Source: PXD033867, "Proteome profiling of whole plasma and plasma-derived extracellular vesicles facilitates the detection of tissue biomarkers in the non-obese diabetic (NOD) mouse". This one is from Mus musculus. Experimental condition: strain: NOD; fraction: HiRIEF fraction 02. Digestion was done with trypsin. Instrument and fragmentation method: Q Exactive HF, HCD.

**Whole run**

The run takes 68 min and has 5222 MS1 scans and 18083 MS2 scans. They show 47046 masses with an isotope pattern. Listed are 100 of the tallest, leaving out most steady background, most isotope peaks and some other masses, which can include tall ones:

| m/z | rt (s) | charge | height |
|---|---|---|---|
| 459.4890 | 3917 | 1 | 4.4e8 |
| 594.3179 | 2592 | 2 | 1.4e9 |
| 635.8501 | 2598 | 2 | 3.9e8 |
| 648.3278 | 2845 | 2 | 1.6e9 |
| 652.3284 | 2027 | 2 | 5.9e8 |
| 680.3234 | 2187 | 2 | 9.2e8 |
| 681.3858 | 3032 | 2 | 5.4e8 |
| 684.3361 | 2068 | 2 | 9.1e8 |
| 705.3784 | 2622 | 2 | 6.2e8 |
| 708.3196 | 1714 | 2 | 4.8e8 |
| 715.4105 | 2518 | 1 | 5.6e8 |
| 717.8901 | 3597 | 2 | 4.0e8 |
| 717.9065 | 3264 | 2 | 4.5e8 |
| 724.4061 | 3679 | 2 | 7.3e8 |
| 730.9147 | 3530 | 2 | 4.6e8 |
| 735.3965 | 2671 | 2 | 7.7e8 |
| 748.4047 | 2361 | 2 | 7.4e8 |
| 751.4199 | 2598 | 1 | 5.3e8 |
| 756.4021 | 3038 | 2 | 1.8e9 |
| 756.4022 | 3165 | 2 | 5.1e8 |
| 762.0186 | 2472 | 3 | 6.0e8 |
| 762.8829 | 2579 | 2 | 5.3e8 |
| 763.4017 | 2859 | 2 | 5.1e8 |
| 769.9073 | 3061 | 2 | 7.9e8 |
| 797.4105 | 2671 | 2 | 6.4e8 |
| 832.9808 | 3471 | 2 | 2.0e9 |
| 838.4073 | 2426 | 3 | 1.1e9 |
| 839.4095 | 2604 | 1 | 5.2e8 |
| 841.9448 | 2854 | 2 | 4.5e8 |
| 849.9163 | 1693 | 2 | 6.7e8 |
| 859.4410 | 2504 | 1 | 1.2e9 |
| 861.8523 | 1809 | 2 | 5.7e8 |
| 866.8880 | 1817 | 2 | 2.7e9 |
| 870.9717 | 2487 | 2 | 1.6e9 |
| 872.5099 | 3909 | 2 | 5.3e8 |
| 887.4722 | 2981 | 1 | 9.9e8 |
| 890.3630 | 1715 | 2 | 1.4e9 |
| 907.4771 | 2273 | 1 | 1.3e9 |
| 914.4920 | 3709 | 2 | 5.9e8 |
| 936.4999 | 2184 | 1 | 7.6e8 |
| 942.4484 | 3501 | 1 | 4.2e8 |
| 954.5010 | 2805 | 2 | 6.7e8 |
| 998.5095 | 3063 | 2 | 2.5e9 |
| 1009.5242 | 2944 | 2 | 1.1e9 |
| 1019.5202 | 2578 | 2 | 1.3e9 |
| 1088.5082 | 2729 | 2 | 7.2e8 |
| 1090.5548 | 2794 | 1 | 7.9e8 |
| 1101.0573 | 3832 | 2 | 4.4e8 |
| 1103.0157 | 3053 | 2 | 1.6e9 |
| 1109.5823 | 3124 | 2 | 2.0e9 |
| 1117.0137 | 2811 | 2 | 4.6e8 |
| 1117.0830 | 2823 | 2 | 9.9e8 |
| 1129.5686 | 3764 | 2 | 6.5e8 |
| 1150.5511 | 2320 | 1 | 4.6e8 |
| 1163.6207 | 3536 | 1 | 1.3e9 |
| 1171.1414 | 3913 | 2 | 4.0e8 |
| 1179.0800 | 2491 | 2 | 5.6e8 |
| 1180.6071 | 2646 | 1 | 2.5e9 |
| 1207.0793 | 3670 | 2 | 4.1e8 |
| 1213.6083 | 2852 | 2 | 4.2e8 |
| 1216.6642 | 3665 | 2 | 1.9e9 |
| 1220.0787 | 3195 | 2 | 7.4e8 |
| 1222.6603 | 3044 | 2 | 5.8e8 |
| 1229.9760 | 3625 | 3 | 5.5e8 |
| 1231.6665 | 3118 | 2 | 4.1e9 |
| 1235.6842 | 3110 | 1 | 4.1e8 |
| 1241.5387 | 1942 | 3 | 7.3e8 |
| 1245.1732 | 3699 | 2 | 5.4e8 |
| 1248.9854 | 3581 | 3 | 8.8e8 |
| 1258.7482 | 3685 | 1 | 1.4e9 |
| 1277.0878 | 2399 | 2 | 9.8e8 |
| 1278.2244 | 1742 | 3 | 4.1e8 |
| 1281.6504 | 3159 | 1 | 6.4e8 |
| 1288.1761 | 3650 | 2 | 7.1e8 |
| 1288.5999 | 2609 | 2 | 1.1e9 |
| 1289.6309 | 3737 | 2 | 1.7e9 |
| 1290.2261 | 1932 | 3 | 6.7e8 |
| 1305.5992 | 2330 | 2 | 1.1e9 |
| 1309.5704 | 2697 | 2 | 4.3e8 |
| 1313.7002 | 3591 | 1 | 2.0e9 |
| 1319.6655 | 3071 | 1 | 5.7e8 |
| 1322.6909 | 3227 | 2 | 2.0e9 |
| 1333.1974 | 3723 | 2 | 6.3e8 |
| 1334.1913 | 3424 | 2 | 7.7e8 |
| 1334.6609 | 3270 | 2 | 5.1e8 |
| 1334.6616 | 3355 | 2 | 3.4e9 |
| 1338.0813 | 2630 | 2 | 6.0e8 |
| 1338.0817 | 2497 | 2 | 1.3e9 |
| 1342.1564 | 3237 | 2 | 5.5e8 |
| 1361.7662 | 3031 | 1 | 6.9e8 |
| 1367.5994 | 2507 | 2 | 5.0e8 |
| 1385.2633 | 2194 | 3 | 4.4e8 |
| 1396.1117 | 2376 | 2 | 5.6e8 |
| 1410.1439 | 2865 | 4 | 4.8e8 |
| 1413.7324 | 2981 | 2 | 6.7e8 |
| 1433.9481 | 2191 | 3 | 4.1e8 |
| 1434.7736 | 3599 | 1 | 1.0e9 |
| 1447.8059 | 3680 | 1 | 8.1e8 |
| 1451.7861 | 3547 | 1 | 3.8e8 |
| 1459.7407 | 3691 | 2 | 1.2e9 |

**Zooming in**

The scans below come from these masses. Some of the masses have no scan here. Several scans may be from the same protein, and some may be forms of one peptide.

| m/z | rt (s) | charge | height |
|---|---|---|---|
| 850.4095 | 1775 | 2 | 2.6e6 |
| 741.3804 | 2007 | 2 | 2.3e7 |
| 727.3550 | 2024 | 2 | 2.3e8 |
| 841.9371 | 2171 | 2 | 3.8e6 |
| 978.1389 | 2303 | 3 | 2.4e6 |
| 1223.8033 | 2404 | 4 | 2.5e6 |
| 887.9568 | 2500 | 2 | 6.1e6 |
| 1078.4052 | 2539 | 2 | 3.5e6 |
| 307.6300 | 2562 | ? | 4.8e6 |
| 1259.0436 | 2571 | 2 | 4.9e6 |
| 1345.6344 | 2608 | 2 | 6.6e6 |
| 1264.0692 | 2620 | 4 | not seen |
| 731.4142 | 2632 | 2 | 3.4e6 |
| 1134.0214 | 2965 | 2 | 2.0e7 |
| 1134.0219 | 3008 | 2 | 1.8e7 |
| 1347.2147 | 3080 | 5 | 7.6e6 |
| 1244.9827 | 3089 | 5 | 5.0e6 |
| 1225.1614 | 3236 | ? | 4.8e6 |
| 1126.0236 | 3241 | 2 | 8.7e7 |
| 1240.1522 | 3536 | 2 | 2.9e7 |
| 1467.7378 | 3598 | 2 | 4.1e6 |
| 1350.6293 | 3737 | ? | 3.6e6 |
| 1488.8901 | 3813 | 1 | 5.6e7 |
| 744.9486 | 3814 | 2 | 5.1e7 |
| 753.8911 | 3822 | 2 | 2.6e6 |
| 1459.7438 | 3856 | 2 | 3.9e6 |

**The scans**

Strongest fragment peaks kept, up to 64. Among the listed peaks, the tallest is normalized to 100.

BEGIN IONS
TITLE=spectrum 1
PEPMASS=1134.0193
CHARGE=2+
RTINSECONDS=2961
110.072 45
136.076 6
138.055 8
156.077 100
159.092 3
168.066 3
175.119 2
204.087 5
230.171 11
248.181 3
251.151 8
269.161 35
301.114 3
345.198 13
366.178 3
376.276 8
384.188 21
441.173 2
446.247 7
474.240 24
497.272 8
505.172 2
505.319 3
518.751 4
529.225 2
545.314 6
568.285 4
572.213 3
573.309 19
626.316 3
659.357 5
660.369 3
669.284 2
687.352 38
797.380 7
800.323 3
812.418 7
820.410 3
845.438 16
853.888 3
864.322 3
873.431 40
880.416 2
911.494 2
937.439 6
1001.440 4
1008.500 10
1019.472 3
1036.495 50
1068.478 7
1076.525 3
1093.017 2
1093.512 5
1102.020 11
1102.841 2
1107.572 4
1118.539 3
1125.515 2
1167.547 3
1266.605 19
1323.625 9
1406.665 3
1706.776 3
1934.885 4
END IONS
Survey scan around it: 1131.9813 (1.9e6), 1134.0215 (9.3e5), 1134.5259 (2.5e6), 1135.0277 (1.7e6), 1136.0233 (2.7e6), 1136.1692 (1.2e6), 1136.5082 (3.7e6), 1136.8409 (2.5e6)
Matched peaks: 110.07: imm(H); 136.08: imm(Y); 156.08: y1+; 159.09: imm(W); 230.17: whole tag; 251.15: y2-H2O+; 269.16: y2+; 301.11: int. GNE; 345.20: b1+; 366.18: y3-H2O+; 384.19: y3+; 446.25: a2+; 474.24: b2+; 497.27: y4+; 545.31: a3+; 573.31: b3+; 626.32: y5+; 659.36: a4+; 687.35: b4+; 797.38: y7+; 845.44: a5+; 873.43: b5+; 880.42: y8-CH4SO+; 937.44: y9-CH4SO+; 1001.44: y9+; 1008.50: a6+; 1019.47: b6-NH3+; 1036.50: b6+; 1068.48: y10-CH4SO+; 1102.02: precursor-CH4SO++; 1118.54: b7-NH3+; 1125.52: precursor-NH3++; 1167.55: y11-CH4SO+; 1266.61: b8+; 1323.63: b9+; 1406.67: b10-CH4SO+; 1706.78: b13-CH4SO+; 1934.89: b15-CH4SO+
Sequence: [+229.1629]-DEVNWYVMGM[+15.9949]GNEIDLH
Reliability: 99%
From: Ceruloplasmin (Cp, Q61147)

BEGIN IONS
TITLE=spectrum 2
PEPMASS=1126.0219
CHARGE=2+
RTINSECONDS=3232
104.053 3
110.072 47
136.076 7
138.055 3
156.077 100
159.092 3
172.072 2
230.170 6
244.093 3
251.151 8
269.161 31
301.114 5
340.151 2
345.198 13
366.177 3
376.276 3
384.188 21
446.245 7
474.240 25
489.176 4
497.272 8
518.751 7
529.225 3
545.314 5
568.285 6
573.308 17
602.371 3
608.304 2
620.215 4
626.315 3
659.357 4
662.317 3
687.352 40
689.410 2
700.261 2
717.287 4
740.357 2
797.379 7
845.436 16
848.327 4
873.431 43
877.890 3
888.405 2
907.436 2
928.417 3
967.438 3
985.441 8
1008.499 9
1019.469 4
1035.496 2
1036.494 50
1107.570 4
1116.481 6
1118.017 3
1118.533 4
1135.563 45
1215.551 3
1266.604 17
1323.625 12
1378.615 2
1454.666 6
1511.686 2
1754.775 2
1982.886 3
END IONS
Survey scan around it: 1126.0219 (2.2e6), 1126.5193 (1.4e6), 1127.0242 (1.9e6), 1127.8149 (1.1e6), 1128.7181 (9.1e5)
Against scan 1, this peptide measures about 15.99 Da lighter. The peaks in common include scan 1's b8+, b9+, y1+, y2+, y3+, y4+, y5+ and y7+. Shifted by that mass: that scan's y9+ to 985.44.
Matched peaks: 104.05: imm(M); 110.07: imm(H); 136.08: imm(Y); 156.08: y1+; 159.09: imm(W); 172.07: int. GN; 230.17: whole tag; 244.09: int. NE; 251.15: y2-H2O+; 269.16: y2+; 301.11: int. GNE; 345.20: b1+; 366.18: y3-H2O+; 384.19: y3+; 446.25: a2+; 474.24: b2+; 497.27: y4+; 545.31: a3+; 573.31: b3+; 608.30: y5-H2O+; 626.32: y5+; 659.36: a4+; 687.35: b4+; 740.36: y6+; 797.38: y7+; 845.44: a5+; 873.43: b5+; 928.42: y8+; 967.44: y9-H2O+; 985.44: y9+; 1008.50: a6+; 1019.47: b6-NH3+; 1036.49: b6+; 1107.57: a7+; 1116.48: y10+; 1118.53: b7-NH3+; 1135.56: b7+; 1215.55: y11+; 1266.60: b8+; 1323.63: b9+; 1378.62: y12+; 1454.67: b10+; 1511.69: b11+; 1754.78: b13+; 1982.89: b15+
Sequence: [+229.1629]-DEVNWYVMGMGNEIDLH
Reliability: 99%
From: Ceruloplasmin (Cp, Q61147)

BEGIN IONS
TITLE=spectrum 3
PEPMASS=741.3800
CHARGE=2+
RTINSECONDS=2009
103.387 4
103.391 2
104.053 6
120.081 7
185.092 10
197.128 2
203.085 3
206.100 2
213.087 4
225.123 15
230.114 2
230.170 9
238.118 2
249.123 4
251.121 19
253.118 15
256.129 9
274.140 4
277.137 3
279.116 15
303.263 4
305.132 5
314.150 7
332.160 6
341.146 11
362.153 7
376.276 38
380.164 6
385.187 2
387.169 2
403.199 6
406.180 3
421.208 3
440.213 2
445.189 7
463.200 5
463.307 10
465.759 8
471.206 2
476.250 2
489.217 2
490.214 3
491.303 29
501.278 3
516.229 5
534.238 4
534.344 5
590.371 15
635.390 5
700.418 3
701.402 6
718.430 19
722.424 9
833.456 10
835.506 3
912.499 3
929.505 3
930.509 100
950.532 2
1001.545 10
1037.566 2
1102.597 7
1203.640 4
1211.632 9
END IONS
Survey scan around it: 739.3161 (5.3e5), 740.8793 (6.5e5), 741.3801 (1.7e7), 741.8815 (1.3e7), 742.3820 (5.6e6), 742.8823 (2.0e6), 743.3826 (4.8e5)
Matched peaks: 104.05: imm(M); 120.08: imm(F); 185.09: int. PD-CO; 213.09: int. PD; 230.17: whole tag; 249.12: int. FT; 251.12: a2+; 256.13: int. TTA-H2O; 274.14: int. TTA; 279.12: b2+; 341.15: int. PDQ; 362.15: b3-H2O+; 376.28: y1+; 380.16: b3+; 421.21: int. FTTA; 440.21: int. PDQV; 463.20: b4-H2O+; 465.76: y6++; 491.30: y2+; 501.28: y7++; 534.24: b5-H2O+; 590.37: y3+; 700.42: y4-H2O+; 701.40: y4-NH3+; 718.43: y4+; 833.46: y5+; 912.50: y6-H2O+; 930.51: y6+; 1001.55: y7+; 1102.60: y8+; 1203.64: y9+
Sequence: MFTTAPDQVDK[+229.1629]
Reliability: 99%
From: Ceruloplasmin (Cp, Q61147)

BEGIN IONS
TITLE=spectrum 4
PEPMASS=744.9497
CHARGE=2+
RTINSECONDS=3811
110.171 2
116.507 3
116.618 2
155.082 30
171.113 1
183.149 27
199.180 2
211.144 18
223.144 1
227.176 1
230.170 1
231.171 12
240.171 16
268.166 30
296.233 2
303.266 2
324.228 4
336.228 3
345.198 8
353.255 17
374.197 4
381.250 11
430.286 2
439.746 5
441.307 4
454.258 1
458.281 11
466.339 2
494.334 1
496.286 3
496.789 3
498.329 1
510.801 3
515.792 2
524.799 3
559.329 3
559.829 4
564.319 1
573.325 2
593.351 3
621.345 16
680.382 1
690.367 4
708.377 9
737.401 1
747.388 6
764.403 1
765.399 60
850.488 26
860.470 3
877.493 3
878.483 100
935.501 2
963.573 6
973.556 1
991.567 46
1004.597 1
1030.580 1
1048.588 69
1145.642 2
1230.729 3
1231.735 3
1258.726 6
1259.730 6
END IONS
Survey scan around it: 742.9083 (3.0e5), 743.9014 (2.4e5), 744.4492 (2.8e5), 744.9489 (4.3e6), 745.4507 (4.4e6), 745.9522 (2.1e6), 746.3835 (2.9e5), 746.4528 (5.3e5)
Matched peaks: 155.08: int. GP; 171.11: int. GL; 183.15: int. PL-CO; 199.18: int. LI-CO; 211.14: int. PL; 227.18: int. LI; 230.17: whole tag; 231.17: y2+; 268.17: int. IGP; 324.23: int. PLI; 345.20: b1+; 381.25: int. LIGP; 430.29: a2+; 441.31: y4+; 458.28: b2+; 498.33: y5+; 593.35: a3+; 621.35: b3+; 680.38: a4+; 690.37: b4-H2O+; 708.38: b4+; 737.40: a5+; 747.39: b5-H2O+; 765.40: b5+; 850.49: a6+; 860.47: b6-H2O+; 878.48: b6+; 963.57: a7+; 973.56: b7-H2O+; 991.57: b7+; 1030.58: b8-H2O+; 1048.59: b8+; 1145.64: b9+; 1230.73: a10+; 1231.74: a10+ 13C; 1258.73: b10+; 1259.73: b10+ 13C
Sequence: [+229.1629]-DLYSGLIGPLIV
Reliability: 99%
From: Ceruloplasmin (Cp, Q61147)

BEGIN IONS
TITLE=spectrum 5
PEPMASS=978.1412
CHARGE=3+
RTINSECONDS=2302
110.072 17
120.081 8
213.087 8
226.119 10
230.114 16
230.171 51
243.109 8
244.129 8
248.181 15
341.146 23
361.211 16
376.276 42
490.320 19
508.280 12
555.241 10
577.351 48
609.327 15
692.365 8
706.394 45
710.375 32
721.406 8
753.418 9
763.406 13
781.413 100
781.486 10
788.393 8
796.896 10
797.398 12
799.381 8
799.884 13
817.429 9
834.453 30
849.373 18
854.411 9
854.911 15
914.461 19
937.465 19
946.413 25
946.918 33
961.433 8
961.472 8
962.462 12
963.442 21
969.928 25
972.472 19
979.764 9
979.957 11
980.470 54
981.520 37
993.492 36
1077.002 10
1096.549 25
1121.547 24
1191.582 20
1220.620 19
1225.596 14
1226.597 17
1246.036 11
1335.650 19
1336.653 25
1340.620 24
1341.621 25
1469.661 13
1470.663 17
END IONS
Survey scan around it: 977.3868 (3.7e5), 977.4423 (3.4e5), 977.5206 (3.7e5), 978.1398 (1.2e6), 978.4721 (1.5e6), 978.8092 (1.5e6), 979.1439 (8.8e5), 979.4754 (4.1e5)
Matched peaks: 120.08: imm(F); 230.17: whole tag; 341.15: int. PDQ; 376.28: y1+; 490.32: y2+; 555.24: int. PDQVD; 577.35: y3+; 706.39: y4+; 796.90: b12++; 797.40: b12++ 13C; 817.43: y5-NH3+; 834.45: y5+; 854.41: b13++; 854.91: b13++ 13C; 981.52: y6+; 1096.55: y7+; 1225.60: y8+; 1226.60: y17++; 1340.62: y9+; 1341.62: y9+ 13C; 1469.66: y10+; 1470.66: y10+ 13C
Sequence: MFTTAPDQVDK[+229.1629]EDEDFQESNK[+229.1629]
Reliability: 99%
From: Ceruloplasmin (Cp, Q61147)

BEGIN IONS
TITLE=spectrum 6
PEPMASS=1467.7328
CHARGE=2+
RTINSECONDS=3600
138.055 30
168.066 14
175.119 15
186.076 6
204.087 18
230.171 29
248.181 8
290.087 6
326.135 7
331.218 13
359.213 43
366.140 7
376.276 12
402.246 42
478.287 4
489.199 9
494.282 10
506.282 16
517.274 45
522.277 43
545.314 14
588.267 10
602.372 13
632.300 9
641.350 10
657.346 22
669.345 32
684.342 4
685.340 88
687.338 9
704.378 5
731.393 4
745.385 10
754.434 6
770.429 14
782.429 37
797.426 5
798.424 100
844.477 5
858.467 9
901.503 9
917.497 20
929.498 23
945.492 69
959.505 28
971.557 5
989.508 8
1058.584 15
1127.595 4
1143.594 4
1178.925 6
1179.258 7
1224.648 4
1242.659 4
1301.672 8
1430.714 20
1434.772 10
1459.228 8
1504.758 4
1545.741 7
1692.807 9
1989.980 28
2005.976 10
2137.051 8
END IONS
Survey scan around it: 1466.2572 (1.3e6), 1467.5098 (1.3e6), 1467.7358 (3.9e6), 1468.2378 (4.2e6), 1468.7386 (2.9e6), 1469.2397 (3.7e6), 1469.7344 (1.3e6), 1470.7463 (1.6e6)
Matched peaks: none made
Sequence: unidentified

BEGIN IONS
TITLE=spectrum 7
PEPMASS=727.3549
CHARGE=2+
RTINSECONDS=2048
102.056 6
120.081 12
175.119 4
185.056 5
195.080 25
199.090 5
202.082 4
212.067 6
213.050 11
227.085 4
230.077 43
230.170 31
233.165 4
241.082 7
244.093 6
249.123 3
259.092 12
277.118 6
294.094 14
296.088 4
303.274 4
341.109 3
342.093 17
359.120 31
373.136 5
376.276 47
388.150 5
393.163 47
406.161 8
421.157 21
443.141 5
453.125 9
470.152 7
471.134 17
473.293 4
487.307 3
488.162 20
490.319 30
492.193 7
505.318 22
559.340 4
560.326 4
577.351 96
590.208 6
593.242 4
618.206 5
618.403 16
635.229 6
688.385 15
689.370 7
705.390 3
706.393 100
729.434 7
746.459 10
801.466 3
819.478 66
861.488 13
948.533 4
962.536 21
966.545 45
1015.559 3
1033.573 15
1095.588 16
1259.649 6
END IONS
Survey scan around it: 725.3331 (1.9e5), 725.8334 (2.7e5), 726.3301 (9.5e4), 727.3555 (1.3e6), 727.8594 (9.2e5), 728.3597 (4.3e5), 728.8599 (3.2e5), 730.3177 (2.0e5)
Matched peaks: 102.06: imm(E); 120.08: imm(F); 202.08: a2+; 212.07: b2-H2O+; 213.05: b2-NH3+; 230.08: b2+; 230.17: whole tag; 241.08: int. EE-H2O; 244.09: int. NE; 249.12: int. EF-CO; 259.09: int. EE; 277.12: int. EF; 341.11: b3-H2O+; 342.09: b3-NH3+; 359.12: b3+; 373.14: int. NEE; 376.28: y1+; 388.15: int. EEF-H2O; 406.16: int. EEF; 470.15: b4-H2O+; 471.13: b4-NH3+; 473.29: y2-NH3+; 488.16: b4+; 490.32: y2+; 559.34: y3-H2O+; 560.33: y3-NH3+; 577.35: y3+; 618.21: b5-NH3+; 635.23: b5+; 688.39: y4-H2O+; 689.37: y4-NH3+; 706.39: y4+; 801.47: y5-H2O+; 819.48: y5+; 948.53: y6-H2O+; 966.55: y6+; 1095.59: y7+
Sequence: DNEEFLESNK[+229.1629]
Reliability: 99%
From: Ceruloplasmin (Cp, Q61147)

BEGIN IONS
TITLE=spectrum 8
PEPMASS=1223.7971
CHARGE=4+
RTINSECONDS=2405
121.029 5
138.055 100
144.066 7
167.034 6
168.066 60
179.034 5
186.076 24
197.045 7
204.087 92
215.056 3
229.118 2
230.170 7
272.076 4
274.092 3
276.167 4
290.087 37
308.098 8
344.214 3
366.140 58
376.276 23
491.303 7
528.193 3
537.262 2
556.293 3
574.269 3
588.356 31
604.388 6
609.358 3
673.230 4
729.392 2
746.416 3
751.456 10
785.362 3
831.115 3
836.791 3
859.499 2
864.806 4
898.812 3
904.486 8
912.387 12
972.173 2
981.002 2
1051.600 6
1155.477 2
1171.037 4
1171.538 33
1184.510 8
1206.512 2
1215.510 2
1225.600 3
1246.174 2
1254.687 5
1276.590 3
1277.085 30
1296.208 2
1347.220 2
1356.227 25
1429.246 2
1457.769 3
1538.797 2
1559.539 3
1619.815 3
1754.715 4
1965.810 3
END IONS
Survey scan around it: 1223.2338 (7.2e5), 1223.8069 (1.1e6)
Matched peaks: 138.06: ox HexNAc fragment; 144.07: ox HexNAc fragment; 168.07: ox HexNAc-2H2O; 186.08: ox HexNAc-H2O; 204.09: ox HexNAc; 229.12: int. LD; 230.17: whole tag; 290.09: ox NeuGc-H2O; 308.10: ox NeuGc; 366.14: ox HexHexNAc; 376.28: y1+; 491.30: y2+; 528.19: ox Hex2HexNAc; 604.39: y3+; 609.36: b3+; 729.39: b10++; 746.42: b4+; 751.46: y4+; 836.79: Y0+++; 859.50: b5+; 904.49: Y1+++; 972.17: Y2+++; 1051.60: y7+; 1254.69: Y0++; 1356.23: Y1++; 1429.25: Y1+Fuc++; 1457.77: b10+; 1538.80: Y3++; 1619.82: Y4++
Sequence: [+229.1629]-ELHHLQEQN[+2382.8202]VSNVFLDK[+229.1629] as its M+1 isotope
Reliability: 90%
From: Ceruloplasmin (Cp, Q61147)

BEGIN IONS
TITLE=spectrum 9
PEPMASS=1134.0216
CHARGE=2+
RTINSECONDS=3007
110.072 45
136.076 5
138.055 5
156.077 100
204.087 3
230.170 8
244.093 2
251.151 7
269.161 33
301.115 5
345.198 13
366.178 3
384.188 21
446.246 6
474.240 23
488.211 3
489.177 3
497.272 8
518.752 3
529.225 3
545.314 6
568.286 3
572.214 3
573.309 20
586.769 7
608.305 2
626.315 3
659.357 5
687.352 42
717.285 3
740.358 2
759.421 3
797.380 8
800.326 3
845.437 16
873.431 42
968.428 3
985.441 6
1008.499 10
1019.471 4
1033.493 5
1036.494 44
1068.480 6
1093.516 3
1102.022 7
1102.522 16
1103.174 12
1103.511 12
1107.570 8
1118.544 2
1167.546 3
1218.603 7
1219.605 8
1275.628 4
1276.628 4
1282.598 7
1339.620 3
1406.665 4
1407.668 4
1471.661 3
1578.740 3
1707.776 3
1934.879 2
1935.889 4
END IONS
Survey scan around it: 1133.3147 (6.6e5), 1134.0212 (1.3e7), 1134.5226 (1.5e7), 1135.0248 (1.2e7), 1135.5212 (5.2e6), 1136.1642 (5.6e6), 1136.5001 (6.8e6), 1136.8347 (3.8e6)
Same precursor as scan 1. A modification may sit on another residue here, which would move the fragments between the two sites. The peaks in common include scan 1's b5+, b6+, y1+, y2+, y3+, y4+, y5+ and y7+.
Matched peaks: 110.07: imm(H); 136.08: imm(Y); 156.08: y1+; 230.17: whole tag; 244.09: int. NE; 251.15: y2-H2O+; 269.16: y2+; 301.12: int. GNE; 345.20: b1+; 366.18: y3-H2O+; 384.19: y3+; 446.25: a2+; 474.24: b2+; 497.27: y4+; 545.31: a3+; 573.31: b3+; 608.31: y5-H2O+; 626.32: y5+; 659.36: a4+; 687.35: b4+; 740.36: y6+; 797.38: y7+; 845.44: a5+; 873.43: b5+; 985.44: y9+; 1008.50: a6+; 1019.47: b6-NH3+; 1036.49: b6+; 1068.48: y10-CH4SO+; 1102.02: precursor-CH4SO++; 1102.52: precursor-CH4SO++ 13C; 1118.54: b7-NH3+; 1167.55: y11-CH4SO+; 1218.60: b8-CH4SO+; 1219.61: b8-CH4SO+ 13C; 1275.63: b9-CH4SO+; 1276.63: b9-CH4SO+ 13C; 1282.60: b8+; 1339.62: b9+; 1406.67: b10-CH4SO+; 1407.67: b10-CH4SO+ 13C; 1934.88: b15-CH4SO+; 1935.89: b15-CH4SO+ 13C
Sequence: [+229.1629]-DEVNWYVM[+15.9949]GMGNEIDLH
Reliability: 99%
From: Ceruloplasmin (Cp, Q61147)

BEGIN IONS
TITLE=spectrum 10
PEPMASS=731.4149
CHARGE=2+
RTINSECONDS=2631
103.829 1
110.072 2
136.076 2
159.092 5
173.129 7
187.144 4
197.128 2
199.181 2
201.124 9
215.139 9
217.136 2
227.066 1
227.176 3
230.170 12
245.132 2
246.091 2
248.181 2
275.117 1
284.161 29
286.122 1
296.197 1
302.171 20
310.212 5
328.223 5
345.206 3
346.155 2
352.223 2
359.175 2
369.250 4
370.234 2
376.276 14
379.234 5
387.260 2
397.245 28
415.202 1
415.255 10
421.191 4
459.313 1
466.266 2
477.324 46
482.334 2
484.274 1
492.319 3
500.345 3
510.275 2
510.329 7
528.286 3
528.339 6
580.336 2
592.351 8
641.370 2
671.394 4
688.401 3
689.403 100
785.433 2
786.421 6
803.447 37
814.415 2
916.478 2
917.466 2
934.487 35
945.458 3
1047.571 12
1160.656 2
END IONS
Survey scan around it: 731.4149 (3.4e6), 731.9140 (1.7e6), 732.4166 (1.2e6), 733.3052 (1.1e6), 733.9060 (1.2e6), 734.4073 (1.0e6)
Matched peaks: 173.13: a2+; 187.14: int. LT-CO; 197.13: int. LT-H2O; 199.18: int. LL-CO; 201.12: b2+; 215.14: int. LT; 217.14: int. LM-CO; 227.18: int. LL; 230.17: whole tag; 245.13: int. LM; 246.09: int. MN; 284.16: b3-H2O+; 302.17: b3+; 310.21: int. LTL-H2O; 328.22: int. LTL; 359.18: int. LMN; 376.28: y1+; 387.26: a4+; 397.25: b4-H2O+; 415.26: b4+; 459.31: y2-H2O+; 477.32: y2+; 500.35: a5+; 510.33: b5-H2O+; 528.34: b5+; 592.35: y3+; 641.37: b6-H2O+; 671.39: y4-H2O+; 689.40: y4+; 785.43: y5-H2O+; 786.42: y5-NH3+; 803.45: y5+; 916.48: y6-H2O+; 917.47: y6-NH3+; 934.49: y6+; 1047.57: y7+; 1160.66: y8+
Sequence: SLTLLMNPDTK[+229.1629]
Reliability: 99%
From: Ceruloplasmin (Cp, Q61147)

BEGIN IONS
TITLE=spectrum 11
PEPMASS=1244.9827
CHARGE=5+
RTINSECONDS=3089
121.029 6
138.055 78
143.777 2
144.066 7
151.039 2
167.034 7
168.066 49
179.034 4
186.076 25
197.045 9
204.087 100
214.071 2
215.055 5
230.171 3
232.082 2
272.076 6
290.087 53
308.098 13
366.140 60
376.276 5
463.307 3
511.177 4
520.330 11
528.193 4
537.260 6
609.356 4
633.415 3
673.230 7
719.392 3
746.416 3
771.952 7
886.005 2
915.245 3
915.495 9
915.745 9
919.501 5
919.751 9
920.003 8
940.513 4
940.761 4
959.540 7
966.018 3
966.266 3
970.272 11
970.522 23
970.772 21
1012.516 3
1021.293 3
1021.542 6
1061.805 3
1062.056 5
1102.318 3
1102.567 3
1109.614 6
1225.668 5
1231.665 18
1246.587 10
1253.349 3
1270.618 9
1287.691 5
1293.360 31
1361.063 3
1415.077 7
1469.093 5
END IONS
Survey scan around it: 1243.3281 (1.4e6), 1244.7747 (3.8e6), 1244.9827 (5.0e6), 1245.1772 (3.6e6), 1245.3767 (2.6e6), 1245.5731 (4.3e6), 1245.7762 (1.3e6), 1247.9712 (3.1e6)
Matched peaks: 138.06: ox HexNAc fragment; 144.07: ox HexNAc fragment; 168.07: ox HexNAc-2H2O; 186.08: ox HexNAc-H2O; 204.09: ox HexNAc; 230.17: whole tag; 290.09: ox NeuGc-H2O; 308.10: ox NeuGc; 366.14: ox HexHexNAc; 376.28: y1+; 463.31: y2+; 520.33: y3+; 528.19: ox Hex2HexNAc; 609.36: b3+; 633.42: y4+; 746.42: b4+; 771.95: y9++; 886.01: y11++; 919.50: Y0++++; 919.75: Y0++++ 13C; 920.00: Y0++++ 13C2; 959.54: y12++; 970.27: Y1++++; 970.52: Y1++++ 13C; 970.77: Y1++++ 13C2; 1109.61: y15++; 1225.67: Y0+++; 1293.36: Y1+++; 1361.06: Y2+++; 1415.08: Y3+++; 1469.09: Y4+++
Sequence: [+229.1629]-ELHHLQEQNVSNVFLDK[+229.1629]EEFFIGSK[+229.1629] plus an N-glycan near 2545 Da; its composition is open, taking the precursor as the M+1 isotope peak
Reliability: 90%
From: Ceruloplasmin (Cp, Q61147)

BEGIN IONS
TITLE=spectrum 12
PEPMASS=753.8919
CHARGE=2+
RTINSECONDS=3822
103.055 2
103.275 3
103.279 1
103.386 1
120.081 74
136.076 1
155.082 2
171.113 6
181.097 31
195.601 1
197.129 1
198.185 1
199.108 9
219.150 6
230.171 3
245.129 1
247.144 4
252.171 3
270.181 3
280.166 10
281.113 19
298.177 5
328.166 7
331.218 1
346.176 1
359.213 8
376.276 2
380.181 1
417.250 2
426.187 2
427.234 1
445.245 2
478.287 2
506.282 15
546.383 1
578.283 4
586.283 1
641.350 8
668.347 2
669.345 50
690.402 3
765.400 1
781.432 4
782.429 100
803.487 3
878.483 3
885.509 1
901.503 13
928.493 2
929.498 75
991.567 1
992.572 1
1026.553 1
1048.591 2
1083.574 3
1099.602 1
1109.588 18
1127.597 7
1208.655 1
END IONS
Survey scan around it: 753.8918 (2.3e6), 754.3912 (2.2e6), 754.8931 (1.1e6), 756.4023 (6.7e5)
Matched peaks: 120.08: imm(F); 136.08: imm(Y); 171.11: int. PT-CO; 181.10: int. PT-H2O; 199.11: int. PT; 219.15: int. VF-CO; 230.17: whole tag; 245.13: int. FP; 247.14: int. VF; 280.17: int. PTV-H2O; 281.11: y2+; 298.18: int. PTV; 328.17: int. FPT-H2O; 331.22: a1+; 346.18: int. FPT; 359.21: b1+; 380.18: y3+; 445.25: int. FPTV; 478.29: a2+; 506.28: b2+; 578.28: y5+; 641.35: a3+; 669.35: b3+; 782.43: b4+; 901.50: a5+; 929.50: b5+; 1026.55: b6+; 1099.60: a7+; 1109.59: b7-H2O+; 1127.60: b7+; 1208.66: b8-H2O+
Sequence: [+229.1629]-EFYLFPTVFD
Reliability: 99%
From: Ceruloplasmin (Cp, Q61147)

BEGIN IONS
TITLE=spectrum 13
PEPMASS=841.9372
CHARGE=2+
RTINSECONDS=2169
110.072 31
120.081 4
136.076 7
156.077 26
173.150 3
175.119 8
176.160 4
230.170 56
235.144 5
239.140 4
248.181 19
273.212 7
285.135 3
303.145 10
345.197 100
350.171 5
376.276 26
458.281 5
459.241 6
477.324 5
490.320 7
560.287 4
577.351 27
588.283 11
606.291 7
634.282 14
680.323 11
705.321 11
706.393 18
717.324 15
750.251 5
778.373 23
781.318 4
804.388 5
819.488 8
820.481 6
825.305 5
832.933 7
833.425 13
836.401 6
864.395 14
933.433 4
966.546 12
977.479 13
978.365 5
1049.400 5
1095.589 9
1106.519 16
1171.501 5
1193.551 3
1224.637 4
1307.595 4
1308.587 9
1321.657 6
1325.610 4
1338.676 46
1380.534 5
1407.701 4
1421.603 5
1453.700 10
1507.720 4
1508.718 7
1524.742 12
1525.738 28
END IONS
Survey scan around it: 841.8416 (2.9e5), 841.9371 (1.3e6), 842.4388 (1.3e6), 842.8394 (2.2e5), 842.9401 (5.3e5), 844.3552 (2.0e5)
Relative to scan 7, the neutral mass is about 229.16 Da heavier. The peaks in common include that scan's y1+, y2+, y3+, y4+, y6+ and y7+. Shifted by that mass: that scan's b2+ to 459.24, b3+ to 588.28, b4+ to 717.32, b5+ to 864.40.
Matched peaks: 120.08: imm(F); 230.17: whole tag; 345.20: b1+; 376.28: y1+; 459.24: b2+; 490.32: y2+; 560.29: a3+; 577.35: y3+; 588.28: b3+; 706.39: y4+; 717.32: b4+; 832.93: precursor-H2O++; 833.43: precursor-NH3++; 836.40: a5+; 864.40: b5+; 966.55: y6+; 977.48: b6+; 1095.59: y7+; 1106.52: b7+; 1193.55: b8+; 1224.64: y8+; 1307.60: b9+; 1321.66: y9-NH3+; 1338.68: y9+
Sequence: [+229.1629]-DNEEFLESNK[+229.1629]
Reliability: 99%
From: Ceruloplasmin (Cp, Q61147)

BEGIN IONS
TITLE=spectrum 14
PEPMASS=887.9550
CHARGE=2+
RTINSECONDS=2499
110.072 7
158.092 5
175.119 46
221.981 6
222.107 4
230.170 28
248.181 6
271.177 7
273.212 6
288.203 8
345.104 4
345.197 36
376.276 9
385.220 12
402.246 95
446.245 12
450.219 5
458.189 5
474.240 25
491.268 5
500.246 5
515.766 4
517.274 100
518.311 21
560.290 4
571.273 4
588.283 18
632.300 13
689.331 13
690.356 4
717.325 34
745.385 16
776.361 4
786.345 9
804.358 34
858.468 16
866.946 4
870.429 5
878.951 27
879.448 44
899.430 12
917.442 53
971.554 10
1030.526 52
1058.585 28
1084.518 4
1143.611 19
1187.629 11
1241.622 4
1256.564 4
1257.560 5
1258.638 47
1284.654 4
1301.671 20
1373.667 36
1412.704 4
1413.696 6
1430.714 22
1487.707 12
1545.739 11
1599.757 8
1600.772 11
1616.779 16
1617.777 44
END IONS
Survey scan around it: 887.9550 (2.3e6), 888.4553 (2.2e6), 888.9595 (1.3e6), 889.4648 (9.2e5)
Matched peaks: 158.09: y1-NH3+; 175.12: y1+; 230.17: whole tag; 271.18: y2-NH3+; 288.20: y2+; 345.10: int. DDN; 345.20: b1+; 385.22: y3-NH3+; 402.25: y3+; 446.25: a2+; 458.19: int. LDDN; 474.24: b2+; 500.25: y4-NH3+; 517.27: y4+; 560.29: a3+; 588.28: b3+; 632.30: y5+; 689.33: a4+; 717.33: b4+; 745.39: y6+; 776.36: a5+; 786.35: b5-H2O+; 804.36: b5+; 858.47: y7+; 878.95: precursor-H2O++; 879.45: precursor-NH3++; 899.43: b6-H2O+; 917.44: b6+; 971.55: y8+; 1030.53: b7+; 1058.59: y9+; 1143.61: b8+; 1187.63: y10+; 1241.62: b9-NH3+; 1258.64: b9+; 1284.65: y11-NH3+; 1301.67: y11+; 1373.67: b10+; 1412.70: y12-H2O+; 1413.70: y12-NH3+; 1430.71: y12+; 1487.71: b11+
Sequence: [+229.1629]-DENESLLLDDNIR
Reliability: 99%
From: Ceruloplasmin (Cp, Q61147)

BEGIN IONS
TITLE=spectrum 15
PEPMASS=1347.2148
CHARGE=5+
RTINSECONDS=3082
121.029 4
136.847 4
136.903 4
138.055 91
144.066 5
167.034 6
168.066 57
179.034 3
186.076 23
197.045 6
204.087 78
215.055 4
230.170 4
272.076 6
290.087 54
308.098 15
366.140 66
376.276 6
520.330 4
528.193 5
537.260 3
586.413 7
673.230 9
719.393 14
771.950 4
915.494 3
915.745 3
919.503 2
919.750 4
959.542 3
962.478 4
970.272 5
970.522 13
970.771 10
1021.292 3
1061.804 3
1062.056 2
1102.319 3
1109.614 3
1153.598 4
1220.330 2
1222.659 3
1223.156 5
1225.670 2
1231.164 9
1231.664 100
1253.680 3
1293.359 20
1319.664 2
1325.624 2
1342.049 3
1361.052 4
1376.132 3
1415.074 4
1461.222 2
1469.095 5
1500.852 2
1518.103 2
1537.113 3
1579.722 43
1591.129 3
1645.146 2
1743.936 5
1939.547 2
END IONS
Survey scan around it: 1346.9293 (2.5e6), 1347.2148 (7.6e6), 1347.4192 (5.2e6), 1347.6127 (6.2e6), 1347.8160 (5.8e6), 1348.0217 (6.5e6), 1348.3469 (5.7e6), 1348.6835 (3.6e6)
Matched peaks: 138.06: ox HexNAc fragment; 144.07: ox HexNAc fragment; 168.07: ox HexNAc-2H2O; 186.08: ox HexNAc-H2O; 204.09: ox HexNAc; 230.17: whole tag; 290.09: ox NeuGc-H2O; 308.10: ox NeuGc; 366.14: ox HexHexNAc; 376.28: y1+; 520.33: y3+; 528.19: ox Hex2HexNAc; 771.95: y9++; 919.50: Y0++++; 919.75: Y0++++ 13C; 959.54: y12++; 970.27: Y1++++; 970.52: Y1++++ 13C; 970.77: Y1++++ 13C2; 1109.61: y15++; 1225.67: Y0+++; 1293.36: Y1+++; 1342.05: Y1+Fuc+++; 1361.05: Y2+++; 1415.07: Y3+++; 1469.10: Y4+++; 1939.55: Y1++
Sequence: [+229.1629]-ELHHLQEQN[+3055.0427]VSNVFLDK[+229.1629]EEFFIGSK[+229.1629] as its M+2 isotope
Reliability: 90%
From: Ceruloplasmin (Cp, Q61147)

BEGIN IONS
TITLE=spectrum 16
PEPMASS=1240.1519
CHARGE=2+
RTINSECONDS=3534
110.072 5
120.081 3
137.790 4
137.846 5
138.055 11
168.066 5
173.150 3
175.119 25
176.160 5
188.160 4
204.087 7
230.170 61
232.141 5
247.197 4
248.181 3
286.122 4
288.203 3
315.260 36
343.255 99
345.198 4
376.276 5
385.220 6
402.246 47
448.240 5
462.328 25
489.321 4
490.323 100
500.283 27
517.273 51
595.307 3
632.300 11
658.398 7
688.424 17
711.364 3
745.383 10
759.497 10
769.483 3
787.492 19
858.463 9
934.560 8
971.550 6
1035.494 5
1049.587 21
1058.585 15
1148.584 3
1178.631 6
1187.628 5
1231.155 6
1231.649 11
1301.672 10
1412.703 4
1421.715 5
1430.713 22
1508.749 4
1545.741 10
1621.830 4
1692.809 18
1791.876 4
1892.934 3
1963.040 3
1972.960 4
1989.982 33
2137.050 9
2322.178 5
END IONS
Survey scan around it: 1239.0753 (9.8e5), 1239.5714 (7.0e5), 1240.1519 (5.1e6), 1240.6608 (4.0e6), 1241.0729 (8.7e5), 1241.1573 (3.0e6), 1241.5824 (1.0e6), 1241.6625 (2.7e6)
Compared with scan 14, the neutral mass is about 704.39 Da heavier. Recurring here: scan 14's y5+, y6+, y7+, y8+, y9+, y10+, y11+ and y12+. Moved by the same mass: that scan's b1+ to 1049.59 (b7+ here), b2+ to 1178.63 (b8+ here), b4+ to 1421.72 (b10+ here), b5+ to 1508.75 (b11+ here), b6+ to 1621.83 (b12+ here).
Matched peaks: 120.08: imm(F); 175.12: y1+; 230.17: whole tag; 288.20: y2+; 315.26: a1+; 343.26: b1+; 385.22: y3-NH3+; 402.25: y3+; 462.33: a2+; 490.32: b2+; 517.27: y4+; 632.30: y5+; 688.42: b4+; 745.38: y6+; 759.50: a5+; 769.48: b5-H2O+; 787.49: b5+; 858.46: y7+; 934.56: b6+; 971.55: y8+; 1049.59: b7+; 1058.59: y9+; 1178.63: b8+; 1187.63: y10+; 1231.16: precursor-H2O++; 1231.65: precursor-H2O++ 13C; 1301.67: y11+; 1412.70: y12-H2O+; 1421.72: b10+; 1430.71: y12+; 1508.75: b11+; 1545.74: y13+; 1621.83: b12+; 1692.81: y14+; 1791.88: y15+; 1892.93: y16+; 1963.04: b15+; 1972.96: y17-NH3+; 1989.98: y17+; 2137.05: y18+
Sequence: [+229.1629]-LFPTVFDENESLLLDDNIR
Reliability: 99%
From: Ceruloplasmin (Cp, Q61147)

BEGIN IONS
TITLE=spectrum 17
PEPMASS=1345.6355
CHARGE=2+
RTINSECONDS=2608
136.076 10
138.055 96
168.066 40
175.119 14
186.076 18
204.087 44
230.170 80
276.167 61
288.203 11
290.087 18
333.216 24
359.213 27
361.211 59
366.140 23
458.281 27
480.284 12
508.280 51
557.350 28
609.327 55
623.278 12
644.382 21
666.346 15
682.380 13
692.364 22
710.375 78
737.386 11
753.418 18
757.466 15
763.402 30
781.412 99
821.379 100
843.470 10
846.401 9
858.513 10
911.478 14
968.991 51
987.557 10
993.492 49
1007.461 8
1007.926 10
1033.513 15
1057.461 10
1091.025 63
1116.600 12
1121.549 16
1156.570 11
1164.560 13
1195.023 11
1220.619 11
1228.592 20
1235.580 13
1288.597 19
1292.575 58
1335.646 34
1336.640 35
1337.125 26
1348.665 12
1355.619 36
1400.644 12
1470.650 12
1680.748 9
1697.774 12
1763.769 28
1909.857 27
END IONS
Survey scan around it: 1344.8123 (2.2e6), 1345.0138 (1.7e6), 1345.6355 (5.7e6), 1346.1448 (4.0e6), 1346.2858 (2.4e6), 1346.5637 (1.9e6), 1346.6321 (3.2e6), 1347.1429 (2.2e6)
Matched peaks: 230.17: whole tag; 333.22: a1+; 361.21: b1+; 480.28: a2+; 508.28: b2+; 609.33: b3+; 682.38: a4+; 692.36: b4-H2O+; 710.38: b4+; 753.42: a5+; 763.40: b5-H2O+; 781.41: b5+; 911.48: b12++; 968.99: b13++; 993.49: b7+; 1033.51: b14++; 1091.03: b15++; 1121.55: b8+; 1164.56: b16++; 1220.62: b9+; 1228.59: b17++; 1335.65: b10+; 1336.64: b10+ 13C; 1337.13: precursor-NH3++; 1355.62: y9+; 1470.65: y10+; 1680.75: y12-NH3+; 1697.77: y12+; 1909.86: y14+
Sequence: [+229.1629]-MFTTAPDQVDK[+229.1629]EDEDFQES
Reliability: 99%
From: Ceruloplasmin (Cp, Q61147)

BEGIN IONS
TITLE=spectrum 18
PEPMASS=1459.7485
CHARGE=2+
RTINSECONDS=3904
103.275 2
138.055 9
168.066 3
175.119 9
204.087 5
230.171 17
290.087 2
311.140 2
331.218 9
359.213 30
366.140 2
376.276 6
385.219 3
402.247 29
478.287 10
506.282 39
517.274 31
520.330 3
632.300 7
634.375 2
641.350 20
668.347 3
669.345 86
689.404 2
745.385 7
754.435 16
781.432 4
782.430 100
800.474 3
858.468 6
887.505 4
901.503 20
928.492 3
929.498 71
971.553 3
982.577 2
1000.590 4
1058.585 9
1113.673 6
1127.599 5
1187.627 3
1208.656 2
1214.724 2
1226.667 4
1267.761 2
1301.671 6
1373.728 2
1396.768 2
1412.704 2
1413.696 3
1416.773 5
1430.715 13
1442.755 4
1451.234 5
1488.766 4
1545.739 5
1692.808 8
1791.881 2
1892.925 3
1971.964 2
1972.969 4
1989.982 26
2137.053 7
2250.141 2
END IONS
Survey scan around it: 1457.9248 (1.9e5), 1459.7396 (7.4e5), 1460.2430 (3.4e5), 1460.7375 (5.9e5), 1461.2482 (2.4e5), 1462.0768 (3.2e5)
Relative to scan 16, the neutral mass is about 439.19 Da heavier. Shared peaks include scan 16's y11+, y12+, y13+, y14+, y15+, y16+, y17+ and y18+. Moved by the same mass: that scan's b1+ to 782.43 (b4+ here), b2+ to 929.50 (b5+ here), b4+ to 1127.60 (b7+ here), b5+ to 1226.67 (b8+ here), b6+ to 1373.73 (b9+ here).
Matched peaks: 175.12: y1+; 230.17: whole tag; 311.14: int. FY; 331.22: a1+; 359.21: b1+; 385.22: y3-NH3+; 402.25: y3+; 478.29: a2+; 506.28: b2+; 517.27: y4+; 632.30: y5+; 641.35: a3+; 669.35: b3+; 745.39: y6+; 754.44: a4+; 782.43: b4+; 858.47: y7+; 901.50: a5+; 929.50: b5+; 971.55: y8+; 1058.59: y9+; 1127.60: b7+; 1187.63: y10+; 1208.66: b8-H2O+; 1226.67: b8+; 1301.67: y11+; 1373.73: b9+; 1412.70: y12-H2O+; 1413.70: y12-NH3+; 1430.72: y12+; 1451.23: precursor-NH3++; 1488.77: b10+; 1545.74: y13+; 1692.81: y14+; 1791.88: y15+; 1892.93: y16+; 1971.96: y17-H2O+; 1972.97: y17-NH3+; 1989.98: y17+; 2137.05: y18+; 2250.14: y19+
Sequence: [+229.1629]-EFYLFPTVFDENESLLLDDNIR
Reliability: 90%
From: Ceruloplasmin (Cp, Q61147)

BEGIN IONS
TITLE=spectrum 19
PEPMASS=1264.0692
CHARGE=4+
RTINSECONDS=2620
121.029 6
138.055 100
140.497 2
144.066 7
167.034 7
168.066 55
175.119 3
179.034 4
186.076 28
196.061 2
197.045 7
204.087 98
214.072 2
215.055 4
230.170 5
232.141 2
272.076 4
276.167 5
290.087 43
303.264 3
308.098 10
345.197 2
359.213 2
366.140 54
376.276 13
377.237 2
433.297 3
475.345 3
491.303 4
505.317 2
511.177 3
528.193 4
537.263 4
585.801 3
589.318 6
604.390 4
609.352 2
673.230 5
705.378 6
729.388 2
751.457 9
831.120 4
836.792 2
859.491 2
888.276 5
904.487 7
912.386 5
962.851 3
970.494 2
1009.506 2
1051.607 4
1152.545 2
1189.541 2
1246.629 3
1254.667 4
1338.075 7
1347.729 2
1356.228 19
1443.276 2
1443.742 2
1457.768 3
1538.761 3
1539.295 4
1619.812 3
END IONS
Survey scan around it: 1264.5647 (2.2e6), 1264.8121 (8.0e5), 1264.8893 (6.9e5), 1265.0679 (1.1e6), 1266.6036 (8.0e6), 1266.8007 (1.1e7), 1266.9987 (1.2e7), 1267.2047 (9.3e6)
Matched peaks: 138.06: ox HexNAc fragment; 144.07: ox HexNAc fragment; 168.07: ox HexNAc-2H2O; 186.08: ox HexNAc-H2O; 204.09: ox HexNAc; 230.17: whole tag; 290.09: ox NeuGc-H2O; 308.10: ox NeuGc; 359.21: b1+; 366.14: ox HexHexNAc; 376.28: y1+; 491.30: y2+; 528.19: ox Hex2HexNAc; 604.39: y3+; 609.35: b3+; 729.39: b10++; 751.46: y4+; 836.79: Y0+++; 859.49: b5+; 904.49: Y1+++; 1051.61: y7+; 1356.23: Y1++; 1457.77: b10+; 1619.81: Y4++
Sequence: [+229.1629]-ELHHLQEQNVSNVFLDK[+229.1629] carrying about 2545 Da of N-glycan of unsettled composition
Reliability: 90%
From: Ceruloplasmin (Cp, Q61147)

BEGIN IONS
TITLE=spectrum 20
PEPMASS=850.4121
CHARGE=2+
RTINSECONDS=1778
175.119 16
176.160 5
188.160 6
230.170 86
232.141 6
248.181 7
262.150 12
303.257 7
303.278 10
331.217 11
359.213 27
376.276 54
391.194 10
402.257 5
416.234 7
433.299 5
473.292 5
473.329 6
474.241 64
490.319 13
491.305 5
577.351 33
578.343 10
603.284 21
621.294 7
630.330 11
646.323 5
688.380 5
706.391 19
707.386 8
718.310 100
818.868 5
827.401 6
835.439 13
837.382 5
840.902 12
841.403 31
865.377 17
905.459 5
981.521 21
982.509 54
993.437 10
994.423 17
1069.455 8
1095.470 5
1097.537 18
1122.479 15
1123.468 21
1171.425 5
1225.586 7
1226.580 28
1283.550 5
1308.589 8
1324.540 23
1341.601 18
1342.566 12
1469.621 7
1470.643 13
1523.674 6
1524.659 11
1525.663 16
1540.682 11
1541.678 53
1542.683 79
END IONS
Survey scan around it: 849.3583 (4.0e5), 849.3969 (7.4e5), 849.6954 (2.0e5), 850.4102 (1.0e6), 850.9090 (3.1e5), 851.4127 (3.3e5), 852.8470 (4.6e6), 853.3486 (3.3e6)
Compared with scan 5, the neutral mass is about 1232.59 Da lighter. The peaks in common include scan 5's y1+, y2+, y3+ and y4+.
Matched peaks: 230.17: whole tag; 331.22: a1+; 359.21: b1+; 376.28: y1+; 473.29: y2-NH3+; 474.24: b2+; 490.32: y2+; 577.35: y3+; 603.28: b3+; 688.38: y4-H2O+; 706.39: y4+; 718.31: b4+; 835.44: y5+; 837.38: a5+; 841.40: precursor-H2O++; 865.38: b5+; 982.51: y6+; 994.42: b6+; 1095.47: a7+; 1097.54: y7+; 1123.47: b7+; 1226.58: y8+; 1324.54: b9+; 1341.60: y9+
Sequence: [+229.1629]-EDEDFQ[+0.9840]ESNK[+229.1629]
Reliability: 99%
From: Ceruloplasmin (Cp, Q61147)

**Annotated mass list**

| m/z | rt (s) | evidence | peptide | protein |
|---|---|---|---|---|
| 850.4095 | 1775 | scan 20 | [+229.1629]-EDEDFQ[+0.9840]ESNK[+229.1629] | Cp |
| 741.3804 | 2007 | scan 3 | MFTTAPDQVDK[+229.1629] | Cp |
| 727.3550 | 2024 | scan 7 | DNEEFLESNK[+229.1629] | Cp |
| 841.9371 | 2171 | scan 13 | [+229.1629]-DNEEFLESNK[+229.1629] | Cp |
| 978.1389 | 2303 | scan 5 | MFTTAPDQVDK[+229.1629]EDEDFQESNK[+229.1629] | Cp |
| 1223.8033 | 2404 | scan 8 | [+229.1629]-ELHHLQEQN[+2382.8202]VSNVFLDK[+229.1629] as its M+1 isotope | Cp |
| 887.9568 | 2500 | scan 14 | [+229.1629]-DENESLLLDDNIR | Cp |
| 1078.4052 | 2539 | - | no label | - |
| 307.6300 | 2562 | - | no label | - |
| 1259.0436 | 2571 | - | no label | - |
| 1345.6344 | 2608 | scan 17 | [+229.1629]-MFTTAPDQVDK[+229.1629]EDEDFQES | Cp |
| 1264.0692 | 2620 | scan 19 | [+229.1629]-ELHHLQEQNVSNVFLDK[+229.1629] carrying about 2545 Da of N-glycan of unsettled composition | Cp |
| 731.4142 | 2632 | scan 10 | SLTLLMNPDTK[+229.1629] | Cp |
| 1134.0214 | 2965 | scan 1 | [+229.1629]-DEVNWYVMGM[+15.9949]GNEIDLH | Cp |
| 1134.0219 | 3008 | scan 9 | [+229.1629]-DEVNWYVM[+15.9949]GMGNEIDLH | Cp |
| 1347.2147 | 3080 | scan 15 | [+229.1629]-ELHHLQEQN[+3055.0427]VSNVFLDK[+229.1629]EEFFIGSK[+229.1629] as its M+2 isotope | Cp |
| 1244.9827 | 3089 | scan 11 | [+229.1629]-ELHHLQEQNVSNVFLDK[+229.1629]EEFFIGSK[+229.1629] with an N-glycan of about 2545 Da, composition not settled, taking the precursor as the M+1 isotope peak | Cp |
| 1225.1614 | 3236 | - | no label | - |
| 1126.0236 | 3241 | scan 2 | [+229.1629]-DEVNWYVMGMGNEIDLH | Cp |
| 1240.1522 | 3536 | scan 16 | [+229.1629]-LFPTVFDENESLLLDDNIR | Cp |
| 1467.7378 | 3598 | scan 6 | no label | - |
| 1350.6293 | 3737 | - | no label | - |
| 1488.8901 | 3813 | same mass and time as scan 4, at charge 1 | [+229.1629]-DLYSGLIGPLIV | Cp |
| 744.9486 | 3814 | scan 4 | [+229.1629]-DLYSGLIGPLIV | Cp |
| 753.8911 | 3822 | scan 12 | [+229.1629]-EFYLFPTVFD | Cp |
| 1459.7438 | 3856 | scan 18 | [+229.1629]-EFYLFPTVFDENESLLLDDNIR | Cp |

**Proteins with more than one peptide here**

- Scans 1, 2, 3, 4, 5, 7, 8, 9, 10, 11, 12, 13, 14, 15, 16, 17, 18, 19 and 20: 14 peptides of Ceruloplasmin (Cp, Q61147). These scans cover residues 572-614, 677-687, 749-773, 883-894, 943-952 and 973-989 of its 1061 residues.